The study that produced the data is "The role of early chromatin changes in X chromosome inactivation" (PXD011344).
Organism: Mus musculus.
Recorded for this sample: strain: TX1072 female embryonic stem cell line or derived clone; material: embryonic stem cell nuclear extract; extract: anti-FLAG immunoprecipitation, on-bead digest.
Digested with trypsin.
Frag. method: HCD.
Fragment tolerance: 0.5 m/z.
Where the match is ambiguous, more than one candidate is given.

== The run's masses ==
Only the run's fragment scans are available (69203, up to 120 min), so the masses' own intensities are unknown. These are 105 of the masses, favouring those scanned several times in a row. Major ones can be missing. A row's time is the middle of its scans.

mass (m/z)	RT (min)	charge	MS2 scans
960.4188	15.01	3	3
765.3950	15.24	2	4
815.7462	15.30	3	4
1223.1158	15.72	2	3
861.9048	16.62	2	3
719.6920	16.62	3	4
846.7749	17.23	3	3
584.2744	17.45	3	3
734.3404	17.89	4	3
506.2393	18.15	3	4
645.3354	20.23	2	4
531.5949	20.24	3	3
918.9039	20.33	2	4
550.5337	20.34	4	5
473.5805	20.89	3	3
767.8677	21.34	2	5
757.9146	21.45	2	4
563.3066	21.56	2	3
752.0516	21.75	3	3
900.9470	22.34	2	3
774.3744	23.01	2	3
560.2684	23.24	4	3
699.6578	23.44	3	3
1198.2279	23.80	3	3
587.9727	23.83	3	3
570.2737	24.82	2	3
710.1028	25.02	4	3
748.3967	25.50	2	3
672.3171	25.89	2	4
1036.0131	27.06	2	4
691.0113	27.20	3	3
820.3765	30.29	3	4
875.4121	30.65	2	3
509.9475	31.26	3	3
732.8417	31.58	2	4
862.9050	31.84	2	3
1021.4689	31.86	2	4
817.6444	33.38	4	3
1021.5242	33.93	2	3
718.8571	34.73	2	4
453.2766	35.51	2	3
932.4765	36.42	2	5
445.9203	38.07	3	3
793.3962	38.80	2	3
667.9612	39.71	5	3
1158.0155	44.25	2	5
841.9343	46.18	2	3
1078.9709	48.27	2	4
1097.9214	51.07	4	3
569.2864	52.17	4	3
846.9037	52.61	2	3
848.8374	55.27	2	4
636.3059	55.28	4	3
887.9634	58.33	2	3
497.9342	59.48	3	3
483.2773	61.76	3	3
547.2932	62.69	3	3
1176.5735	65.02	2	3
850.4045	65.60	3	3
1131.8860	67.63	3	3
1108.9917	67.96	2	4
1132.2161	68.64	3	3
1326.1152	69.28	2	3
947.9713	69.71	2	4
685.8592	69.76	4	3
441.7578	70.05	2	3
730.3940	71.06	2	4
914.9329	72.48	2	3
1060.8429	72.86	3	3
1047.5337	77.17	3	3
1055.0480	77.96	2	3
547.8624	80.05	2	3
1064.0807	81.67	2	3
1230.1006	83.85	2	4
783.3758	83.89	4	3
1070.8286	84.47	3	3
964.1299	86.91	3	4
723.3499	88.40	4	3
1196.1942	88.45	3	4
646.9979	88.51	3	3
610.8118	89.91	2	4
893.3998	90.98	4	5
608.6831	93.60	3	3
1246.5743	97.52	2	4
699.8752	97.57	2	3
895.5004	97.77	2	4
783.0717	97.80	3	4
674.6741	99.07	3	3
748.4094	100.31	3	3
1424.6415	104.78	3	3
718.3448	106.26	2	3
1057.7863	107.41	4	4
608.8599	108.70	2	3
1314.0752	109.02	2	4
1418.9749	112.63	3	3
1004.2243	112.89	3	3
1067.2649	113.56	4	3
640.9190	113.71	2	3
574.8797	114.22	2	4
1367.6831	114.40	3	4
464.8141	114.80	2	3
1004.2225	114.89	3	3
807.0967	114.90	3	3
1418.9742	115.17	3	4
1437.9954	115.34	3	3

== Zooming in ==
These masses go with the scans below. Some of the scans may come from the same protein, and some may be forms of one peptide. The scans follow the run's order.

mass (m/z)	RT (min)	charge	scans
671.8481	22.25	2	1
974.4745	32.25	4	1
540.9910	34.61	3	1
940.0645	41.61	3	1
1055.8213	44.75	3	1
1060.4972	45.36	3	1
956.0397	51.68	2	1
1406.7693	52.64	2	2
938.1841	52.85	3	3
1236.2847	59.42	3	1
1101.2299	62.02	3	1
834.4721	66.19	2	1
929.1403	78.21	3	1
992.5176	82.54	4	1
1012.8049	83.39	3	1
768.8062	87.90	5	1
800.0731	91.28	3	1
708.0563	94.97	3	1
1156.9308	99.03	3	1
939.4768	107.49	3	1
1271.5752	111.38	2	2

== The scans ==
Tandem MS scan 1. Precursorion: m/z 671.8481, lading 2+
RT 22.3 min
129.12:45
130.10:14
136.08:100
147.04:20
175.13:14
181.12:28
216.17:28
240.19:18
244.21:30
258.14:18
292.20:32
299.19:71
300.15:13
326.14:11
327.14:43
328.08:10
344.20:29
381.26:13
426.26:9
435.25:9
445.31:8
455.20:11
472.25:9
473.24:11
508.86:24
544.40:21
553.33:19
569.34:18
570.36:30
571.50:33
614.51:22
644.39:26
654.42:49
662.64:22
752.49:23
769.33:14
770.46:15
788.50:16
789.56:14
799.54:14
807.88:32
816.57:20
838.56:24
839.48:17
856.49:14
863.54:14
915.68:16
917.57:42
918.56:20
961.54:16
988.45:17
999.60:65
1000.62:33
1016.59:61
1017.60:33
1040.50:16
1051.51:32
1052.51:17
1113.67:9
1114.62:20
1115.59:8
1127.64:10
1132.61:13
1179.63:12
Match: YYVEEDVGIKK, 99%
Protein: Zinc finger and BTB domain-containing protein 1 (Zbtb1, Q91VL9)
Matched peaks:
y1: 147.04
y4: 445.31
y5: 544.40
y7: 788.50
y8: 917.57
y9: 1016.59
y9^2+: 508.86
y10: 1179.63
b2: 327.14
b3: 426.26
y1-18: 129.12
y2-17: 258.14
y7-18: 770.46
a2: 299.19
y8 isotope: 918.56
y9 isotope: 1017.60

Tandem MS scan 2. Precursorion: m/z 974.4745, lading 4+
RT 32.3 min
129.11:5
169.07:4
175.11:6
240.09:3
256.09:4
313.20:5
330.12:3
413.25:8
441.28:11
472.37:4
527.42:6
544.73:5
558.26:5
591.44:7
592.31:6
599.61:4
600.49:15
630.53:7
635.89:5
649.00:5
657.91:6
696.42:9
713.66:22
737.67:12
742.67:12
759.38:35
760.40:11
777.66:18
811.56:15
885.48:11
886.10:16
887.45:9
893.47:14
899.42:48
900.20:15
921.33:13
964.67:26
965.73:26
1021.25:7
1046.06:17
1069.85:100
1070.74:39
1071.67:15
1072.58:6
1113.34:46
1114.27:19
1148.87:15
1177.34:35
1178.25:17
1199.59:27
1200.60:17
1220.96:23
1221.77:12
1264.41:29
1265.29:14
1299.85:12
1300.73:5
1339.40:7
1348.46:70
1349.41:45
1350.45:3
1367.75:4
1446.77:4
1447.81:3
Match: KANSTQEPSQQPASSGASPLSASEGPESPGSSRPSVAGLR isolated at M+1, 35% or KANSTQEPSQ(deam)QPASSGASPLSASEGPESPGSSRPSVAGLR, 10% or KANSTQEPSQQ(deam)PASSGASPLSASEGPESPGSSRPSVAGLR, 5% or something unlisted, 50%
Protein: PDZ and LIM domain protein 5 (Pdlim5, Q8CI51), if the peptide is right
Matched peaks (best match):
y1: 175.11
y13^2+: 635.89
y16^2+: 777.66
y18^2+: 885.48
y19^2+: 921.33
y20^2+: 964.67
y21^2+: 1021.25
y22^2+: 1069.85
y22^3+: 713.66
y23^2+: 1113.34
y23^3+: 742.67
y24^2+: 1148.87
y25^2+: 1177.34
y26^2+: 1220.96
y27^2+: 1264.41
y28^2+: 1299.85
y29^2+: 1348.46
y29^3+: 899.42
y33^3+: 1046.06
b6: 630.53
b7: 759.38
b11^2+: 600.49
b12^2+: 649.00
b13: 1367.75
b11 or b25^2+: 1199.59
b7 isotope: 760.40

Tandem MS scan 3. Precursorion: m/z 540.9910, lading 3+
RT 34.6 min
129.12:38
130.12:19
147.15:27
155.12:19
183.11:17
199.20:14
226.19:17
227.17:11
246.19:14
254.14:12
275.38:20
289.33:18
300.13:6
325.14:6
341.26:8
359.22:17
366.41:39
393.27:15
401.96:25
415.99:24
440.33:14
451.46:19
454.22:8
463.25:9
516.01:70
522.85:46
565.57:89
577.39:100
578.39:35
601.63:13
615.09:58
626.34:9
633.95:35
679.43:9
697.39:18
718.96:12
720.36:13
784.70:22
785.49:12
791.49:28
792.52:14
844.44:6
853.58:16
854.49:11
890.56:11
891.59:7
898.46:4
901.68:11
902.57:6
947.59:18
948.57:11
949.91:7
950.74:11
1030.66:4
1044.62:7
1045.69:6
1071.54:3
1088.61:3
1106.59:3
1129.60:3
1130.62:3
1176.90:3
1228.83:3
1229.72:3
Match: ARLVHPGVAEVVFVK, 99%
Protein: Polymerase delta-interacting protein 3 (Poldip3, Q8BG81)
Matched peaks:
y1: 147.15
y2: 246.19
y3: 393.27
y6: 720.36
y7: 791.49
y8: 890.56
y9: 947.59
y10: 1044.62
y10^2+: 522.85
y13^2+: 697.39
b3: 341.26
b4: 440.33
b5: 577.39
b5^2+: 289.33
b7^2+: 366.41
b8^2+: 415.99
b9: 901.68
b9^2+: 451.46
b10: 1030.66
b10^2+: 516.01
b11: 1129.60
b11^2+: 565.57
b12: 1228.83
b12^2+: 615.09
y1-18: 129.12
b13-18^2+: 679.43
b5 isotope: 578.39
y7 isotope: 792.52
y8 isotope: 891.59
b9 isotope: 902.57
y9 isotope: 948.57

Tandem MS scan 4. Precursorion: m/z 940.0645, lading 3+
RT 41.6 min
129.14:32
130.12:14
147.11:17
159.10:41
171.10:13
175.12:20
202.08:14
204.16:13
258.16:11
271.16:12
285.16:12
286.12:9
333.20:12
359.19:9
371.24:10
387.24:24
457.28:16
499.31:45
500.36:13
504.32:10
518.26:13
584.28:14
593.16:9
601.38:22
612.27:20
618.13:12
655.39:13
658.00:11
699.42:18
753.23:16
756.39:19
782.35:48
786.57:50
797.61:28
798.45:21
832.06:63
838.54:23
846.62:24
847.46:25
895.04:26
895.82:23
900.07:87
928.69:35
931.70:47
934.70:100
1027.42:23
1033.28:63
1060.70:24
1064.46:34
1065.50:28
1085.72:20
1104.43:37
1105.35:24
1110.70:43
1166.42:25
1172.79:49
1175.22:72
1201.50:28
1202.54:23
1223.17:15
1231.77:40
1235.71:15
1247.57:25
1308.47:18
Match: NSSWHSEGTGGFPSWHMNNSNGNWK, 90%
Protein: Zinc finger protein 106 (Znf106, O88466)
Matched peaks:
y1: 147.11
y2: 333.20
y4: 504.32
y5: 618.13
y9: 1064.46
y10: 1201.50
y13^2+: 786.57
y19^2+: 1060.70
y20^2+: 1104.43
y21^2+: 1172.79
y21^3+: 782.35
b2: 202.08
b5: 612.27
b6: 699.42
b12: 1247.57
y1-18: 129.14
b3-18: 271.16
b4-18: 457.28
a5: 584.28
y10^2+ or y5-17: 601.38
immonium W: 159.10
y9 isotope: 1065.50
y10 isotope: 1202.54

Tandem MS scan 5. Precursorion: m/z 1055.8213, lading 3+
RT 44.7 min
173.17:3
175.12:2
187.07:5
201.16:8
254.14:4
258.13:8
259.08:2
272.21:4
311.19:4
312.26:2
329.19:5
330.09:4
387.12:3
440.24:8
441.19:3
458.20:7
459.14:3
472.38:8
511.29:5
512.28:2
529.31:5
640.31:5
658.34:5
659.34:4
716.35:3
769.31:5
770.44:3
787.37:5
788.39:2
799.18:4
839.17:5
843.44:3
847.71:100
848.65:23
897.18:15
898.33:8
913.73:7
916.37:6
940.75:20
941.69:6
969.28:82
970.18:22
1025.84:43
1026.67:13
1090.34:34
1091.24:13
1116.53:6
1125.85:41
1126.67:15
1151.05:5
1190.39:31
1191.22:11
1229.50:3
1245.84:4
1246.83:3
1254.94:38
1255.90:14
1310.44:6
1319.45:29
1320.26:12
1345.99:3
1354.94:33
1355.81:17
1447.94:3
Match: EAAGEAEEEAELGSVPGGERPAGEGQGEPSLR, 99%
Protein: Calmodulin-regulated spectrin-associated protein 3 (Camsap3, Q80VC9)
Matched peaks:
y1: 175.12
y4: 472.38
y8: 843.44
y16^2+: 799.18
y17^2+: 847.71
y18^2+: 897.18
y19^2+: 940.75
y20^2+: 969.28
y21^2+: 1025.84
y22^2+: 1090.34
y23^2+: 1125.85
y26^2+: 1319.45
y27^2+: 1354.94
y29^2+: 1447.94
b2: 201.16
b3: 272.21
b4: 329.19
b5: 458.20
b6: 529.31
b8: 787.37
b9: 916.37
b11: 1116.53
b12: 1229.50
b3-18: 254.14
b4-18: 311.19
b5-18: 440.24
b6-18: 511.29
a2: 173.17
y24^2+ or b25^2+: 1190.39
y25^2+ or b26^2+: 1254.94
b5-18 isotope: 441.19
b6-18 isotope: 512.28
b8 isotope: 788.39

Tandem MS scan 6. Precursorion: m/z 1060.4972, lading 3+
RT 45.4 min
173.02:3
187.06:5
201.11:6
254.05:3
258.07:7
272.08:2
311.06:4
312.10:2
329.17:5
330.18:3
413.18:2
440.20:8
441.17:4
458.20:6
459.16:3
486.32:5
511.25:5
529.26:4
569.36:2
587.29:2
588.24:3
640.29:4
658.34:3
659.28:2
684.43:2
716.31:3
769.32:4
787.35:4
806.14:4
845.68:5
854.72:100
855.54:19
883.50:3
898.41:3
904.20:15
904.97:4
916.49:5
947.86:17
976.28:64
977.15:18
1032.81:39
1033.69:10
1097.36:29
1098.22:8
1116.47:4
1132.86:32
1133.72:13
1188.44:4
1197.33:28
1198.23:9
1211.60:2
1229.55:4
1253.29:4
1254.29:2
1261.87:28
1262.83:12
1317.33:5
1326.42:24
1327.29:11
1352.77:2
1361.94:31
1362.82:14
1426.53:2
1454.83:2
Against scan 5, this peptide measures about 14.03 Da heavier. Shared peaks include scan 5's b3, b4, b5, b6, b8, b9, b11 and b12. Shifted by that mass, divided by the ion's charge: scan 5's y4 to 486.32, y16^2+ to 806.14, y17^2+ to 854.72, y18^2+ to 904.20, y19^2+ to 947.86.
Match: EAAGEAEEEAELGSVPGGERPAGEGQGEPSLR(me), 90% or EAAGEAEEEAELGSVPGGER(me)PAGEGQGEPSLR, 5%
These differ only in where the modification sits.
Protein: Calmodulin-regulated spectrin-associated protein 3 (Camsap3, Q80VC9)
Matched peaks (best match):
y4: 486.32
y13^2+: 684.43
y16^2+: 806.14
y17^2+: 854.72
y18^2+: 904.20
y19^2+: 947.86
y20^2+: 976.28
y21^2+: 1032.81
y23^2+: 1132.86
y24^2+: 1197.33
y25^2+: 1261.87
y26^2+: 1326.42
y27^2+: 1361.94
y29^2+: 1454.83
b2: 201.11
b3: 272.08
b4: 329.17
b5: 458.20
b6: 529.26
b7: 658.34
b8: 787.35
b9: 916.49
b11: 1116.47
b12: 1229.55
y27-18^2+: 1352.77
b3-18: 254.05
b4-18: 311.06
b5-18: 440.20
b6-18: 511.25
b7-18: 640.29
b8-18: 769.32
a2: 173.02
y22^2+ or b23^2+: 1097.36

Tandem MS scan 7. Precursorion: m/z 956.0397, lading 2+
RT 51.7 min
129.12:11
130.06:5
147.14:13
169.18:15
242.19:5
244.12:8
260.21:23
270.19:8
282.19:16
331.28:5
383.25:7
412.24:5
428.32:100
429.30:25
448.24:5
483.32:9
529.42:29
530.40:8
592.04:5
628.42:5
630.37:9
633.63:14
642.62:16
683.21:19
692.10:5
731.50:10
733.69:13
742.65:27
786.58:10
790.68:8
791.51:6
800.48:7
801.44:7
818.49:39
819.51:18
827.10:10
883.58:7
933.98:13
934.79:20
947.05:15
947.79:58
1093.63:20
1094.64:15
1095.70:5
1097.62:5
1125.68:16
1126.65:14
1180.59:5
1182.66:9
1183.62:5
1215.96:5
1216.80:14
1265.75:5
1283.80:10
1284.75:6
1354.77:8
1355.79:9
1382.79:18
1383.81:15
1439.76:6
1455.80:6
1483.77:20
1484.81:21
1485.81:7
Match: RSPAAFTSPPIGTVTPALK, 99%
Protein: Polymerase delta-interacting protein 3 (Poldip3, Q8BG81)
Matched peaks:
y1: 147.14
y2: 260.21
y3: 331.28
y4: 428.32
y5: 529.42
y6: 628.42
y8: 786.58
y11: 1093.63
y12: 1180.59
b2: 244.12
b4: 412.24
b5: 483.32
b6: 630.37
b7: 731.50
b8: 818.49
b11: 1125.68
b12: 1182.66
b12^2+: 592.04
b13: 1283.80
b13^2+: 642.62
b14: 1382.79
b14^2+: 692.10
b15: 1483.77
b15^2+: 742.65
y2-18: 242.19
b8-18: 800.48
b13-18: 1265.75
a11: 1097.62
a14: 1354.77
a15: 1455.80
a1 or y1-18: 129.12
p-18^2+: 947.05
y4 isotope: 429.30
y5 isotope: 530.40
b8 isotope: 819.51
y11 isotope: 1094.64
b11 isotope: 1126.65
b12 isotope: 1183.62
b13 isotope: 1284.75
b14 isotope: 1383.81
b15 isotope: 1484.81

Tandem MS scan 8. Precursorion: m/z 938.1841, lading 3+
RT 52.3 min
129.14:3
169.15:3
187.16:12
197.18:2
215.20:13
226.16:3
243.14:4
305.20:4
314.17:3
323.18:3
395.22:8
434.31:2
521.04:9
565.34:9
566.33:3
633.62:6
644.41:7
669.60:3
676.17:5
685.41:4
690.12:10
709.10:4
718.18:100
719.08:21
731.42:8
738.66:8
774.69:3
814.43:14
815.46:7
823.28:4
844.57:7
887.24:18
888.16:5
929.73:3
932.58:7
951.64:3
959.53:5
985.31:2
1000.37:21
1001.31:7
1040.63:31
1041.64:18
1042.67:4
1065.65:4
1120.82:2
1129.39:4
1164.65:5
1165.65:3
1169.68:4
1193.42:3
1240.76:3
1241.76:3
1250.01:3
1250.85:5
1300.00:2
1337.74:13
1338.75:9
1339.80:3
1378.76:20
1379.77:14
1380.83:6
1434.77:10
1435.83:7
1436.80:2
Match: TLVNKEEPPKELPPAEPVLSPLEGTK, 99%
Protein: Polymerase delta-interacting protein 3 (Poldip3, Q8BG81)
Matched peaks:
y3: 305.20
y4: 434.31
y6: 644.41
y7: 731.42
y8: 844.57
y10: 1040.63
y10^2+: 521.04
y11: 1169.68
y12: 1240.76
y13: 1337.74
y13^2+: 669.60
y14: 1434.77
y14^2+: 718.18
y15^2+: 774.69
y18^2+: 951.64
y19^2+: 1000.37
y22^2+: 1193.42
b2: 215.20
b3: 314.17
b6: 685.41
b7: 814.43
b12: 1378.76
b12^2+: 690.12
b13^2+: 738.66
b16^2+: 887.24
b18^2+: 985.31
y1-18: 129.14
b2-18: 197.18
a2: 187.16
b7 isotope: 815.46
y13 isotope: 1338.75
b12 isotope: 1379.77
y14 isotope: 1435.83

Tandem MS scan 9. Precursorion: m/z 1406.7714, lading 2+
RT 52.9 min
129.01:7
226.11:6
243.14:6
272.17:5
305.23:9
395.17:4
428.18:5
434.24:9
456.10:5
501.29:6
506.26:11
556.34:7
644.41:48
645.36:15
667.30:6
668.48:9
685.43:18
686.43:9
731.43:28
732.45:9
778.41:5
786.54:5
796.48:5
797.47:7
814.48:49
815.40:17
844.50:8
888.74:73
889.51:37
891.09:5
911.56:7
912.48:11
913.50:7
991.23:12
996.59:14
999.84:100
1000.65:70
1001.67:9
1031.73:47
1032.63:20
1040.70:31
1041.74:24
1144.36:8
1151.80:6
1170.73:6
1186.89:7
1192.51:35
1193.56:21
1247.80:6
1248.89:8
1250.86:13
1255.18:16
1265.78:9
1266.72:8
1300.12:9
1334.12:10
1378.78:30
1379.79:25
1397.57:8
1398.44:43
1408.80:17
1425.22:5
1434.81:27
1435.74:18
Same neutral mass as scan 8, in a different charge state. Shared peaks include that scan's b12, y3, y4, y6, y7, y8, y10 and y14.
Match: TLVNKEEPPKELPPAEPVLSPLEGTK, 99%
Protein: Polymerase delta-interacting protein 3 (Poldip3, Q8BG81)
Matched peaks:
y3: 305.23
y4: 434.24
y6: 644.41
y7: 731.43
y8: 844.50
y10: 1040.70
y14: 1434.81
b4: 428.18
b5: 556.34
b6: 685.43
b7: 814.48
b8: 911.56
b11: 1265.78
b12: 1378.78
y11-18: 1151.80
y19-18^2+: 991.23
b6-18: 667.30
b6-17: 668.48
b7-18: 796.48
b7-17: 797.47
b11-18: 1247.80
a7: 786.54
p-18^2+: 1397.57
y6 isotope: 645.36
b6 isotope: 686.43
y7 isotope: 732.45
b7 isotope: 815.40
y10 isotope: 1041.74
b11 isotope: 1266.72
b12 isotope: 1379.79
y14 isotope: 1435.74

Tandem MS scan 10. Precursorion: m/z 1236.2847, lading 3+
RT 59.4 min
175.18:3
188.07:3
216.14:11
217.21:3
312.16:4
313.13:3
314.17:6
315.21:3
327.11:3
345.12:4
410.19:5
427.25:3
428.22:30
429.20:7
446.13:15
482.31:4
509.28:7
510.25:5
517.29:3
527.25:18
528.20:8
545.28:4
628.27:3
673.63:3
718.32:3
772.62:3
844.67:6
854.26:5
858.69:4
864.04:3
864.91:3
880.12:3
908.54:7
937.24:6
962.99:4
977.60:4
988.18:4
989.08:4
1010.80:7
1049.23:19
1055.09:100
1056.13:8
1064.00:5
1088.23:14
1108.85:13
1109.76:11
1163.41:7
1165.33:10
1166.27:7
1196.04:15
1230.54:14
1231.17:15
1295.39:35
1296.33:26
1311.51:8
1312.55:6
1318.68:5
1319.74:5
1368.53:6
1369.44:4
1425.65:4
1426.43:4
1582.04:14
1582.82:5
Match: NTETVPSQNNSGSSSPVFNFRHPLLSPGGPQSPLR isolated at M+1, 35% or NTETVPSQNNSGSSSPVFN(deam)FRHPLLSPGGPQSPLR, 15% or NTETVPSQNN(deam)SGSSSPVFNFRHPLLSPGGPQSPLR, 10% or NTETVPSQN(deam)NSGSSSPVFNFRHPLLSPGGPQSPLR, 5% or something unlisted, 35%
Protein: Calmodulin-regulated spectrin-associated protein 3 (Camsap3, Q80VC9), if the peptide is right
Matched peaks (best match):
y1: 175.18
y9: 908.54
y13: 1318.68
y16^2+: 880.12
y17^2+: 937.24
y18^2+: 1010.80
y22^2+: 1196.04
y25^2+: 1311.51
y26^2+: 1368.53
b2: 216.14
b3: 345.12
b4: 446.13
b5: 545.28
y10-18: 977.60
b3-18: 327.11
b4-18: 428.22
b5-18: 527.25
a2: 188.07
a5: 517.29
y20^2+ or y11: 1108.85
b5-18 isotope: 528.20
y13 isotope: 1319.74

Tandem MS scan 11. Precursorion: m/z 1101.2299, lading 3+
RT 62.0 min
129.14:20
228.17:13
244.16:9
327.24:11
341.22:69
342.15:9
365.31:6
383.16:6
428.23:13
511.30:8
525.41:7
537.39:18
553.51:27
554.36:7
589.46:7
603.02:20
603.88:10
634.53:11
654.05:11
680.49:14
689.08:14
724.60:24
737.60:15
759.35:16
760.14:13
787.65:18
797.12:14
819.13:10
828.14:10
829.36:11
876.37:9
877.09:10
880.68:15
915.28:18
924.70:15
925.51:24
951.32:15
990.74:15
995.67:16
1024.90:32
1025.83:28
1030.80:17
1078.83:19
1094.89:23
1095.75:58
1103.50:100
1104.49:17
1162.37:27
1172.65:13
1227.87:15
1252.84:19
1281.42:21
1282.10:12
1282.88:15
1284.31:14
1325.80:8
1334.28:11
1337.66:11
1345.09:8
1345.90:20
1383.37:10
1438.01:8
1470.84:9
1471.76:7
Match: INVVNNHQAKQNLYDLDEDDDIVVPVPPK, 99%
Protein: Polymerase delta-interacting protein 3 (Poldip3, Q8BG81)
Matched peaks:
y2: 244.16
y3: 341.22
y5: 537.39
y10: 1078.83
y13: 1438.01
y16^2+: 915.28
b2: 228.17
b3: 327.24
b13^2+: 737.60
b15^2+: 876.37
b21^2+: 1227.87
b22^2+: 1284.31
b24^2+: 1383.37
y1-18: 129.14
b19-18^2+: 1103.50
b14^2+ or b21^3+: 819.13
b17^2+ or b9: 990.74

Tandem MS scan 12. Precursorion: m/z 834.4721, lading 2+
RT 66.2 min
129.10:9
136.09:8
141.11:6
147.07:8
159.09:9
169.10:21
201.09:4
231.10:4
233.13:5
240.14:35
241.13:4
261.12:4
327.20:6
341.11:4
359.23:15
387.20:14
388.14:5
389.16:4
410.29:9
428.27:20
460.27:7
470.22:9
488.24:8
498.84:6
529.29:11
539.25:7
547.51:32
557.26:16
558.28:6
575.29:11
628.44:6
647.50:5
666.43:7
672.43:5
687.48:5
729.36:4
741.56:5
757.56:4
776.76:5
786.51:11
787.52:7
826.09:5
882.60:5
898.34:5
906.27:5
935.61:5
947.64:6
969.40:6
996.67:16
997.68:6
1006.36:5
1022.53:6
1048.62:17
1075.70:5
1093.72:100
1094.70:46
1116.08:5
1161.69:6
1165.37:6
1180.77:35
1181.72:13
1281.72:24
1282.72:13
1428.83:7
Relative to scan 7, this peptide measures about 243.14 Da lighter. Shared peaks include that scan's y1, y4, y5, y6, y8, y11 and y12. Moved by the same mass: that scan's b4 to 169.10 (b2 here), b5 to 240.14 (b3 here), b6 to 387.20 (b4 here), b7 to 488.24 (b5 here), b8 to 575.29 (b6 here).
Match: PAAFTSPPIGTVTPALK, 99%
Protein: Polymerase delta-interacting protein 3 (Poldip3, Q8BG81)
Matched peaks:
y1: 147.07
y4: 428.27
y5: 529.29
y6: 628.44
y7: 729.36
y8: 786.51
y10: 996.67
y10^2+: 498.84
y11: 1093.72
y11^2+: 547.51
y12: 1180.77
y13: 1281.72
y14: 1428.83
b2: 169.10
b3: 240.14
b4: 387.20
b5: 488.24
b6: 575.29
b7: 672.43
y1-18: 129.10
y4-18: 410.29
y11-18: 1075.70
b5-18: 470.22
b6-18: 557.26
b11-18: 1022.53
a2: 141.11
a4: 359.23
a5: 460.27
b4 isotope: 388.14
y8 isotope: 787.52
y10 isotope: 997.68
y11 isotope: 1094.70
y12 isotope: 1181.72
y13 isotope: 1282.72

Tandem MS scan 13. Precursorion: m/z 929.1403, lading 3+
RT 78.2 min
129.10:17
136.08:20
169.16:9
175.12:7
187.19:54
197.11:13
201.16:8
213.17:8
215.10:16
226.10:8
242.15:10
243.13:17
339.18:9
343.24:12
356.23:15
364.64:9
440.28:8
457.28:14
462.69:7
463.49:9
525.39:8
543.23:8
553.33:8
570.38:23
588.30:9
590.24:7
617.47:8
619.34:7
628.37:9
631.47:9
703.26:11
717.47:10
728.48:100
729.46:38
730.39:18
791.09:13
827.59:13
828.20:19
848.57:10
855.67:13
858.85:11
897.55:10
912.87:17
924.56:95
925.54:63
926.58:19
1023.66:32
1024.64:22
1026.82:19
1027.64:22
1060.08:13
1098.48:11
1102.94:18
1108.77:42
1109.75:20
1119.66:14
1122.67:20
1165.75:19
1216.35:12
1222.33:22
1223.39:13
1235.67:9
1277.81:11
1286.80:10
Match: TIQNLYDLDEDDDIVVPVPPKQMK, 99%
Protein: a variant or close relative of Polymerase delta-interacting protein 3 (Poldip3, Q8BG81)
Matched peaks:
y5: 631.47
y6: 728.48
y7: 827.59
y8: 924.56
y8^2+: 462.69
y9: 1023.66
y10: 1122.67
y11: 1235.67
y14^2+: 791.09
y15^2+: 855.67
y16^2+: 912.87
y19^2+: 1108.77
y21^2+: 1222.33
b2: 215.10
b3: 343.24
b4: 457.28
b5: 570.38
b7: 848.57
y1-18: 129.10
b2-18: 197.11
b4-17: 440.28
b5-17: 553.33
a2: 187.19
immonium Y: 136.08
y6 isotope: 729.46
y8 isotope: 925.54
y9 isotope: 1024.64

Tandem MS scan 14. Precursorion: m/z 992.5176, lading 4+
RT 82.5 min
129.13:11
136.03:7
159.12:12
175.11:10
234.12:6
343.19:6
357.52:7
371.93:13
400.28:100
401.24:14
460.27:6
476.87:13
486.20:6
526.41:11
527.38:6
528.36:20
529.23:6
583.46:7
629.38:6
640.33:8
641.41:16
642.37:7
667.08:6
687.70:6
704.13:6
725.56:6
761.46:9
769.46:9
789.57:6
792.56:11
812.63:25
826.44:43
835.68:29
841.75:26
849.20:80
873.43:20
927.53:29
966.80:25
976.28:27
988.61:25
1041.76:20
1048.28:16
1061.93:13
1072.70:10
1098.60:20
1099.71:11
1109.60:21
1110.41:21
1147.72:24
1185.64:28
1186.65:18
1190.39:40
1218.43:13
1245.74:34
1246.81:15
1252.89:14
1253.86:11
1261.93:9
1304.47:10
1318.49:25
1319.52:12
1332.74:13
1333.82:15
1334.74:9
Match: RADRGSVPIVNLKDEVLSPSWDSLFSGSQGQLQPGAR, 99%
Protein: Collagen alpha-1(XVIII) chain (Col18a1, P39061)
Matched peaks:
y1: 175.11
y4: 400.28
y5: 528.36
y6: 641.41
y7: 769.46
y8: 826.44
y11: 1098.60
y12: 1185.64
y13: 1332.74
y13^2+: 667.08
b3: 343.19
b7^2+: 371.93
b9^2+: 476.87
b10^2+: 526.41
b11^2+: 583.46
b13^2+: 704.13
b14^2+: 761.46
b22^2+: 1218.43
b22^3+: 812.63
b23^2+: 1261.93
b23^3+: 841.75
b24^2+: 1318.49
b33^3+: 1190.39
b11-18: 1147.72
b23-18^2+: 1252.89
a1: 129.13
y21^2+ or b31^3+: 1109.60
immonium W: 159.12
y4 isotope: 401.24
y5 isotope: 529.23
y6 isotope: 642.37
y11 isotope: 1099.71
y12 isotope: 1186.65

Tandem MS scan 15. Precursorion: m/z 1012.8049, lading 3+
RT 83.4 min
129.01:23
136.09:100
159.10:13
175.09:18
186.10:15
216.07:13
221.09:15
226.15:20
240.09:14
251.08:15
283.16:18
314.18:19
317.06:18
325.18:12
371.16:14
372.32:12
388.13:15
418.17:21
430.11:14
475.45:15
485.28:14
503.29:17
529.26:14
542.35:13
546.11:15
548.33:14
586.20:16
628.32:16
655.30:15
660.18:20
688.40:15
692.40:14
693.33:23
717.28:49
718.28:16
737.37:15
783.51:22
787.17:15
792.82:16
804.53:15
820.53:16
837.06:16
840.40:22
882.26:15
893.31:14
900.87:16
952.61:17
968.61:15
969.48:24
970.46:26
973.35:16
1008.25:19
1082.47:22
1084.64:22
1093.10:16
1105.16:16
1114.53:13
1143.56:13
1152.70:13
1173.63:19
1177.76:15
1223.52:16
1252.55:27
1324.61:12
Match: YRSPPEGYASDTFPSEGLLEFNFEQR, 90%
Protein: Zinc finger protein 106 (Znf106, O88466)
Matched peaks:
y1: 175.09
y5: 693.33
y6: 840.40
y7: 969.48
y7^2+: 485.28
y8: 1082.47
y10: 1252.55
y13^2+: 783.51
b11: 1223.52
b12: 1324.61
immonium Y: 136.09

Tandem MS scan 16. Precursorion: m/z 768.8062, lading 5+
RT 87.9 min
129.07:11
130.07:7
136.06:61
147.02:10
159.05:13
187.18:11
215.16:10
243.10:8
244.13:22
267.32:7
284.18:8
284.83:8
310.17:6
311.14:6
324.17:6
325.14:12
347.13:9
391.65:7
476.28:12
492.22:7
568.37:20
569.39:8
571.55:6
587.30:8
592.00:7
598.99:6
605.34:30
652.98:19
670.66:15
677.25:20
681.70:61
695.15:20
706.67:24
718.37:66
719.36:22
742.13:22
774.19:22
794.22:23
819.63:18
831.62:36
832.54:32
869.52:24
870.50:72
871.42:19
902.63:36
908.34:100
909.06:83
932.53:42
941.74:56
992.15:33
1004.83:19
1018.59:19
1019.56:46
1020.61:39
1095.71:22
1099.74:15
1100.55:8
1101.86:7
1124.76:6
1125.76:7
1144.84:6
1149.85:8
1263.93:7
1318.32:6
Match: FEEAQNILKALGTNTSTAPNHTLRIVKESATQDNK, 90%
Protein: E3 SUMO-protein ligase RanBP2 (Ranbp2, Q9ERU9)
Matched peaks:
y12^2+: 695.15
y23^2+: 1263.93
b10: 1144.84
y1-18: 129.07
y5 or b5: 605.34
b24^3+ or y15^2+: 870.50

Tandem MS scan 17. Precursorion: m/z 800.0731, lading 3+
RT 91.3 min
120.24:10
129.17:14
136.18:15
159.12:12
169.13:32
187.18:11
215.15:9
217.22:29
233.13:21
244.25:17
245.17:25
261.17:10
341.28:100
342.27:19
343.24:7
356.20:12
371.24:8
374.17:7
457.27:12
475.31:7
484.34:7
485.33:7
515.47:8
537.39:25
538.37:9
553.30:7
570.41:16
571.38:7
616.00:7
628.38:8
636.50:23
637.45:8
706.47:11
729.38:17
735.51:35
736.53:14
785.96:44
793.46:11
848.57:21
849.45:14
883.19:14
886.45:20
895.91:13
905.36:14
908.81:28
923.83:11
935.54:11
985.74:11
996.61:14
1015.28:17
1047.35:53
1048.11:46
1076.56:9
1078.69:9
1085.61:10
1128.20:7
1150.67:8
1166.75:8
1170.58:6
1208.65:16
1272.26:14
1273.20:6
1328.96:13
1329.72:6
Against scan 13, the neutral mass is about 387.20 Da lighter. The peaks in common include scan 13's b2, b4 and b5. Moved by the same mass: scan 13's y5 to 244.25 (y2 here), y6 to 341.28 (y3 here), y8 to 537.39 (y5 here), y9 to 636.50 (y6 here), y10 to 735.51 (y7 here).
Match: TIQNLYDLDEDDDIVVPVPPK, 99%
Protein: a variant or close relative of Polymerase delta-interacting protein 3 (Poldip3, Q8BG81)
Matched peaks:
y2: 244.25
y3: 341.28
y5: 537.39
y6: 636.50
y7: 735.51
y10: 1078.69
b2: 215.15
b4: 457.27
b5: 570.41
b9: 1076.56
y1-18: 129.17
b5-17: 553.30
a2: 187.18
y8 or b7: 848.57
immonium Y: 136.18
y5 isotope: 538.37
b5 isotope: 571.38
y6 isotope: 637.45
y7 isotope: 736.53

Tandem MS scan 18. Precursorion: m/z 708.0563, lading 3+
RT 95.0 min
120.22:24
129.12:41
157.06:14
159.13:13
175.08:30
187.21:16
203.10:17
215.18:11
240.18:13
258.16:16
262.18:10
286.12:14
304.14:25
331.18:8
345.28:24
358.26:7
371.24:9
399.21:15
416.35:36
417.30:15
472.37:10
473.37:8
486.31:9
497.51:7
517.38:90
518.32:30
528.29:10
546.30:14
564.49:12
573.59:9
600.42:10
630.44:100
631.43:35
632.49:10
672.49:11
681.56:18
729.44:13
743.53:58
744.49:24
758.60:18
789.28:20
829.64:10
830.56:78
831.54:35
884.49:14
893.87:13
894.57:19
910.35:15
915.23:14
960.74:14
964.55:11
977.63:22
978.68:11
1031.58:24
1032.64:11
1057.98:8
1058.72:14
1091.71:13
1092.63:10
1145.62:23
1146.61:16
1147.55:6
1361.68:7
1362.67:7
Match: SDTLEKPLFNFSLITAGLR, 99%
Protein: Zinc finger protein 106 (Znf106, O88466)
Matched peaks:
y3: 345.28
y4: 416.35
y5: 517.38
y6: 630.44
y7: 743.53
y8: 830.56
y9: 977.63
y10: 1091.71
y14^2+: 789.28
y16^2+: 910.35
y17^2+: 960.74
b2: 203.10
b3: 304.14
b5: 546.30
b8: 884.49
b9: 1031.58
b10: 1145.62
b10^2+: 573.59
y1-18: 157.06
b3-18: 286.12
b5-18: 528.29
b10-18^2+: 564.49
b12-18: 1361.68
b12-17: 1362.67
b12-18^2+: 681.56
y1 or a2: 175.08
b4-18 or y4-17: 399.21
immonium F: 120.22
y6 isotope: 631.43
y7 isotope: 744.49
y8 isotope: 831.54
y9 isotope: 978.68
b9 isotope: 1032.64
y10 isotope: 1092.63
b10 isotope: 1146.61

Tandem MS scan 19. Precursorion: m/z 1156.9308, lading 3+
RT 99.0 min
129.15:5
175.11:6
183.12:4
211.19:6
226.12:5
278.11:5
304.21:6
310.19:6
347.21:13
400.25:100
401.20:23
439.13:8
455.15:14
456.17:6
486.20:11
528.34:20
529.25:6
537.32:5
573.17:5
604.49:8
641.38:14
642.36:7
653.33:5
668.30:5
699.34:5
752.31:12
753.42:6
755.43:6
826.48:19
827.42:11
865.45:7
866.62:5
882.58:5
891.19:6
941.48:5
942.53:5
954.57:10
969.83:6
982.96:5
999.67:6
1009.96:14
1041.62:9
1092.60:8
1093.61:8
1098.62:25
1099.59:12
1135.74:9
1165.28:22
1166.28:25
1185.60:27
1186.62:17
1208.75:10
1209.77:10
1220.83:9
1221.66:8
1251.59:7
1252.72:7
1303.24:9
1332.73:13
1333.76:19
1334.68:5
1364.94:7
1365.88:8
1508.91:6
Compared with scan 14, the neutral mass is about 498.27 Da lighter. The peaks in common include that scan's y1, y4, y5, y6, y8, y11, y12 and y13. Moved by the same mass, divided by the ion's charge: scan 14's b13^2+ to 455.15 (b9^2+ here).
Match: GSVPIVNLKDEVLSPSWDSLFSGSQGQLQPGAR, 90%
Protein: Collagen alpha-1(XVIII) chain (Col18a1, P39061)
Matched peaks:
y1: 175.11
y4: 400.25
y5: 528.34
y6: 641.38
y8: 826.48
y9: 954.57
y10: 1041.62
y11: 1098.62
y12: 1185.60
y13: 1332.73
y19^2+: 1009.96
b9^2+: 455.15
b12: 1251.59
b13: 1364.94
b3-18: 226.12
b11-17: 1135.74
y4 isotope: 401.20
y5 isotope: 529.25
y6 isotope: 642.36
y8 isotope: 827.42
y11 isotope: 1099.59
y12 isotope: 1186.62
b12 isotope: 1252.72
b13 isotope: 1365.88

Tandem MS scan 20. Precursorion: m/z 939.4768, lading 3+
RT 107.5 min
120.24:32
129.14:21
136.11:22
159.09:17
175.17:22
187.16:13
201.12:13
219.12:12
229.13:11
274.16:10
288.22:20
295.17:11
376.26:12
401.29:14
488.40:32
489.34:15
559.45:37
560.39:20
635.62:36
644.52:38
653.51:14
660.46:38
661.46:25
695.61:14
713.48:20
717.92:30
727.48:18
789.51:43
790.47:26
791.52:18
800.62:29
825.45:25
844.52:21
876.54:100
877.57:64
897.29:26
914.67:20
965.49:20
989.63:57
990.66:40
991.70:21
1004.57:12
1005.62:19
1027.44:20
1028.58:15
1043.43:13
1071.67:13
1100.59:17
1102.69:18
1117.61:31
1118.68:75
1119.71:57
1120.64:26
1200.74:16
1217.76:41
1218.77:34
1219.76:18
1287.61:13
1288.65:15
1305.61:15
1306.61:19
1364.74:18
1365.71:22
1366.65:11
Match: LGASDRIMSGESTFFVELSETASILR, 99%
Protein: DNA mismatch repair protein Msh6 (Msh6, P54276)
Matched peaks:
y1: 175.17
y2: 288.22
y3: 401.29
y4: 488.40
y5: 559.45
y6: 660.46
y7: 789.51
y8: 876.54
y9: 989.63
y10: 1118.68
y11: 1217.76
y12: 1364.74
b7: 713.48
b8: 844.52
b11: 1117.61
b13: 1305.61
b13^2+: 653.51
b15^2+: 800.62
b17^2+: 914.67
y11-17: 1200.74
b13-18^2+: 644.52
b14-18^2+: 717.92
b19-18^2+: 1005.62
immonium F: 120.24
y7 isotope: 790.47
y8 isotope: 877.57
y9 isotope: 990.66
y10 isotope: 1119.71
y11 isotope: 1218.77

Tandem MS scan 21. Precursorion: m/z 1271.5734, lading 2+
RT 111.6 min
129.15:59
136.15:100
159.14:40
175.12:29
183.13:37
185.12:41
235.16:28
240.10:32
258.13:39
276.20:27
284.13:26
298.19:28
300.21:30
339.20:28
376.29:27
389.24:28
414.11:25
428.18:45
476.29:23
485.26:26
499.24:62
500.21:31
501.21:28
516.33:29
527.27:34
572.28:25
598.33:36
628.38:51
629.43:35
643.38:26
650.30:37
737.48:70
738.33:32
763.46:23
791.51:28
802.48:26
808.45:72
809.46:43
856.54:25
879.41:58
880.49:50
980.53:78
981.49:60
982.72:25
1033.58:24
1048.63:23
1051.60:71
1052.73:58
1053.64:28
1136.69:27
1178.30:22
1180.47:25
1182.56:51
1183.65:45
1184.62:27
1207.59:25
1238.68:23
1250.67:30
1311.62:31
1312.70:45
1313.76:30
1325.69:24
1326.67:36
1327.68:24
Match: unknown

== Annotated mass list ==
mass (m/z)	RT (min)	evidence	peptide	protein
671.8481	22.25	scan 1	YYVEEDVGIKK	Zbtb1
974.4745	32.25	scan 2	KANSTQEPSQQPASSGASPLSASEGPESPGSSRPSVAGLR isolated at M+1 (only a guess)	Pdlim5, if the peptide is right
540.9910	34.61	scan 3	ARLVHPGVAEVVFVK	Poldip3
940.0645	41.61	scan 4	NSSWHSEGTGGFPSWHMNNSNGNWK	Znf106
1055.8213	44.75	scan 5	EAAGEAEEEAELGSVPGGERPAGEGQGEPSLR	Camsap3
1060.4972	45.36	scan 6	EAAGEAEEEAELGSVPGGERPAGEGQGEPSLR(me) (site uncertain)	Camsap3
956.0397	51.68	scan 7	RSPAAFTSPPIGTVTPALK	Poldip3
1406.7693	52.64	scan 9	TLVNKEEPPKELPPAEPVLSPLEGTK	Poldip3
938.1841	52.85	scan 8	TLVNKEEPPKELPPAEPVLSPLEGTK	Poldip3
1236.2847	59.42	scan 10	NTETVPSQNNSGSSSPVFNFRHPLLSPGGPQSPLR isolated at M+1 (only a guess)	Camsap3, if the peptide is right
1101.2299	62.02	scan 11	INVVNNHQAKQNLYDLDEDDDIVVPVPPK	Poldip3
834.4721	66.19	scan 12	PAAFTSPPIGTVTPALK	Poldip3
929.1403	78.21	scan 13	TIQNLYDLDEDDDIVVPVPPKQMK	a variant or close relative of Poldip3
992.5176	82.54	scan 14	RADRGSVPIVNLKDEVLSPSWDSLFSGSQGQLQPGAR	Col18a1
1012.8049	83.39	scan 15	YRSPPEGYASDTFPSEGLLEFNFEQR	Znf106
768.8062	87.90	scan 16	FEEAQNILKALGTNTSTAPNHTLRIVKESATQDNK	Ranbp2
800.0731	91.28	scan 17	TIQNLYDLDEDDDIVVPVPPK	a variant or close relative of Poldip3
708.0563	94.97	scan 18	SDTLEKPLFNFSLITAGLR	Znf106
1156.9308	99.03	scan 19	GSVPIVNLKDEVLSPSWDSLFSGSQGQLQPGAR	Col18a1
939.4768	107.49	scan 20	LGASDRIMSGESTFFVELSETASILR	Msh6
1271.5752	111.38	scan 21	unknown	-

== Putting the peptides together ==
- Scans 3, 7, 8, 9, 11, 12, 13 and 17: 7 peptides of Polymerase delta-interacting protein 3 (Poldip3, Q8BG81) or of its close relatives.
- Scans 4, 15 and 18: 3 peptides of Zinc finger protein 106 (Znf106, O88466). These scans cover residues 224-248, 313-338 and 391-409 of its 1888 residues.
- Scans 14 and 19: 2 peptides of Collagen alpha-1(XVIII) chain (Col18a1, P39061). These scans cover residues 1653-1689 of its 1774 residues.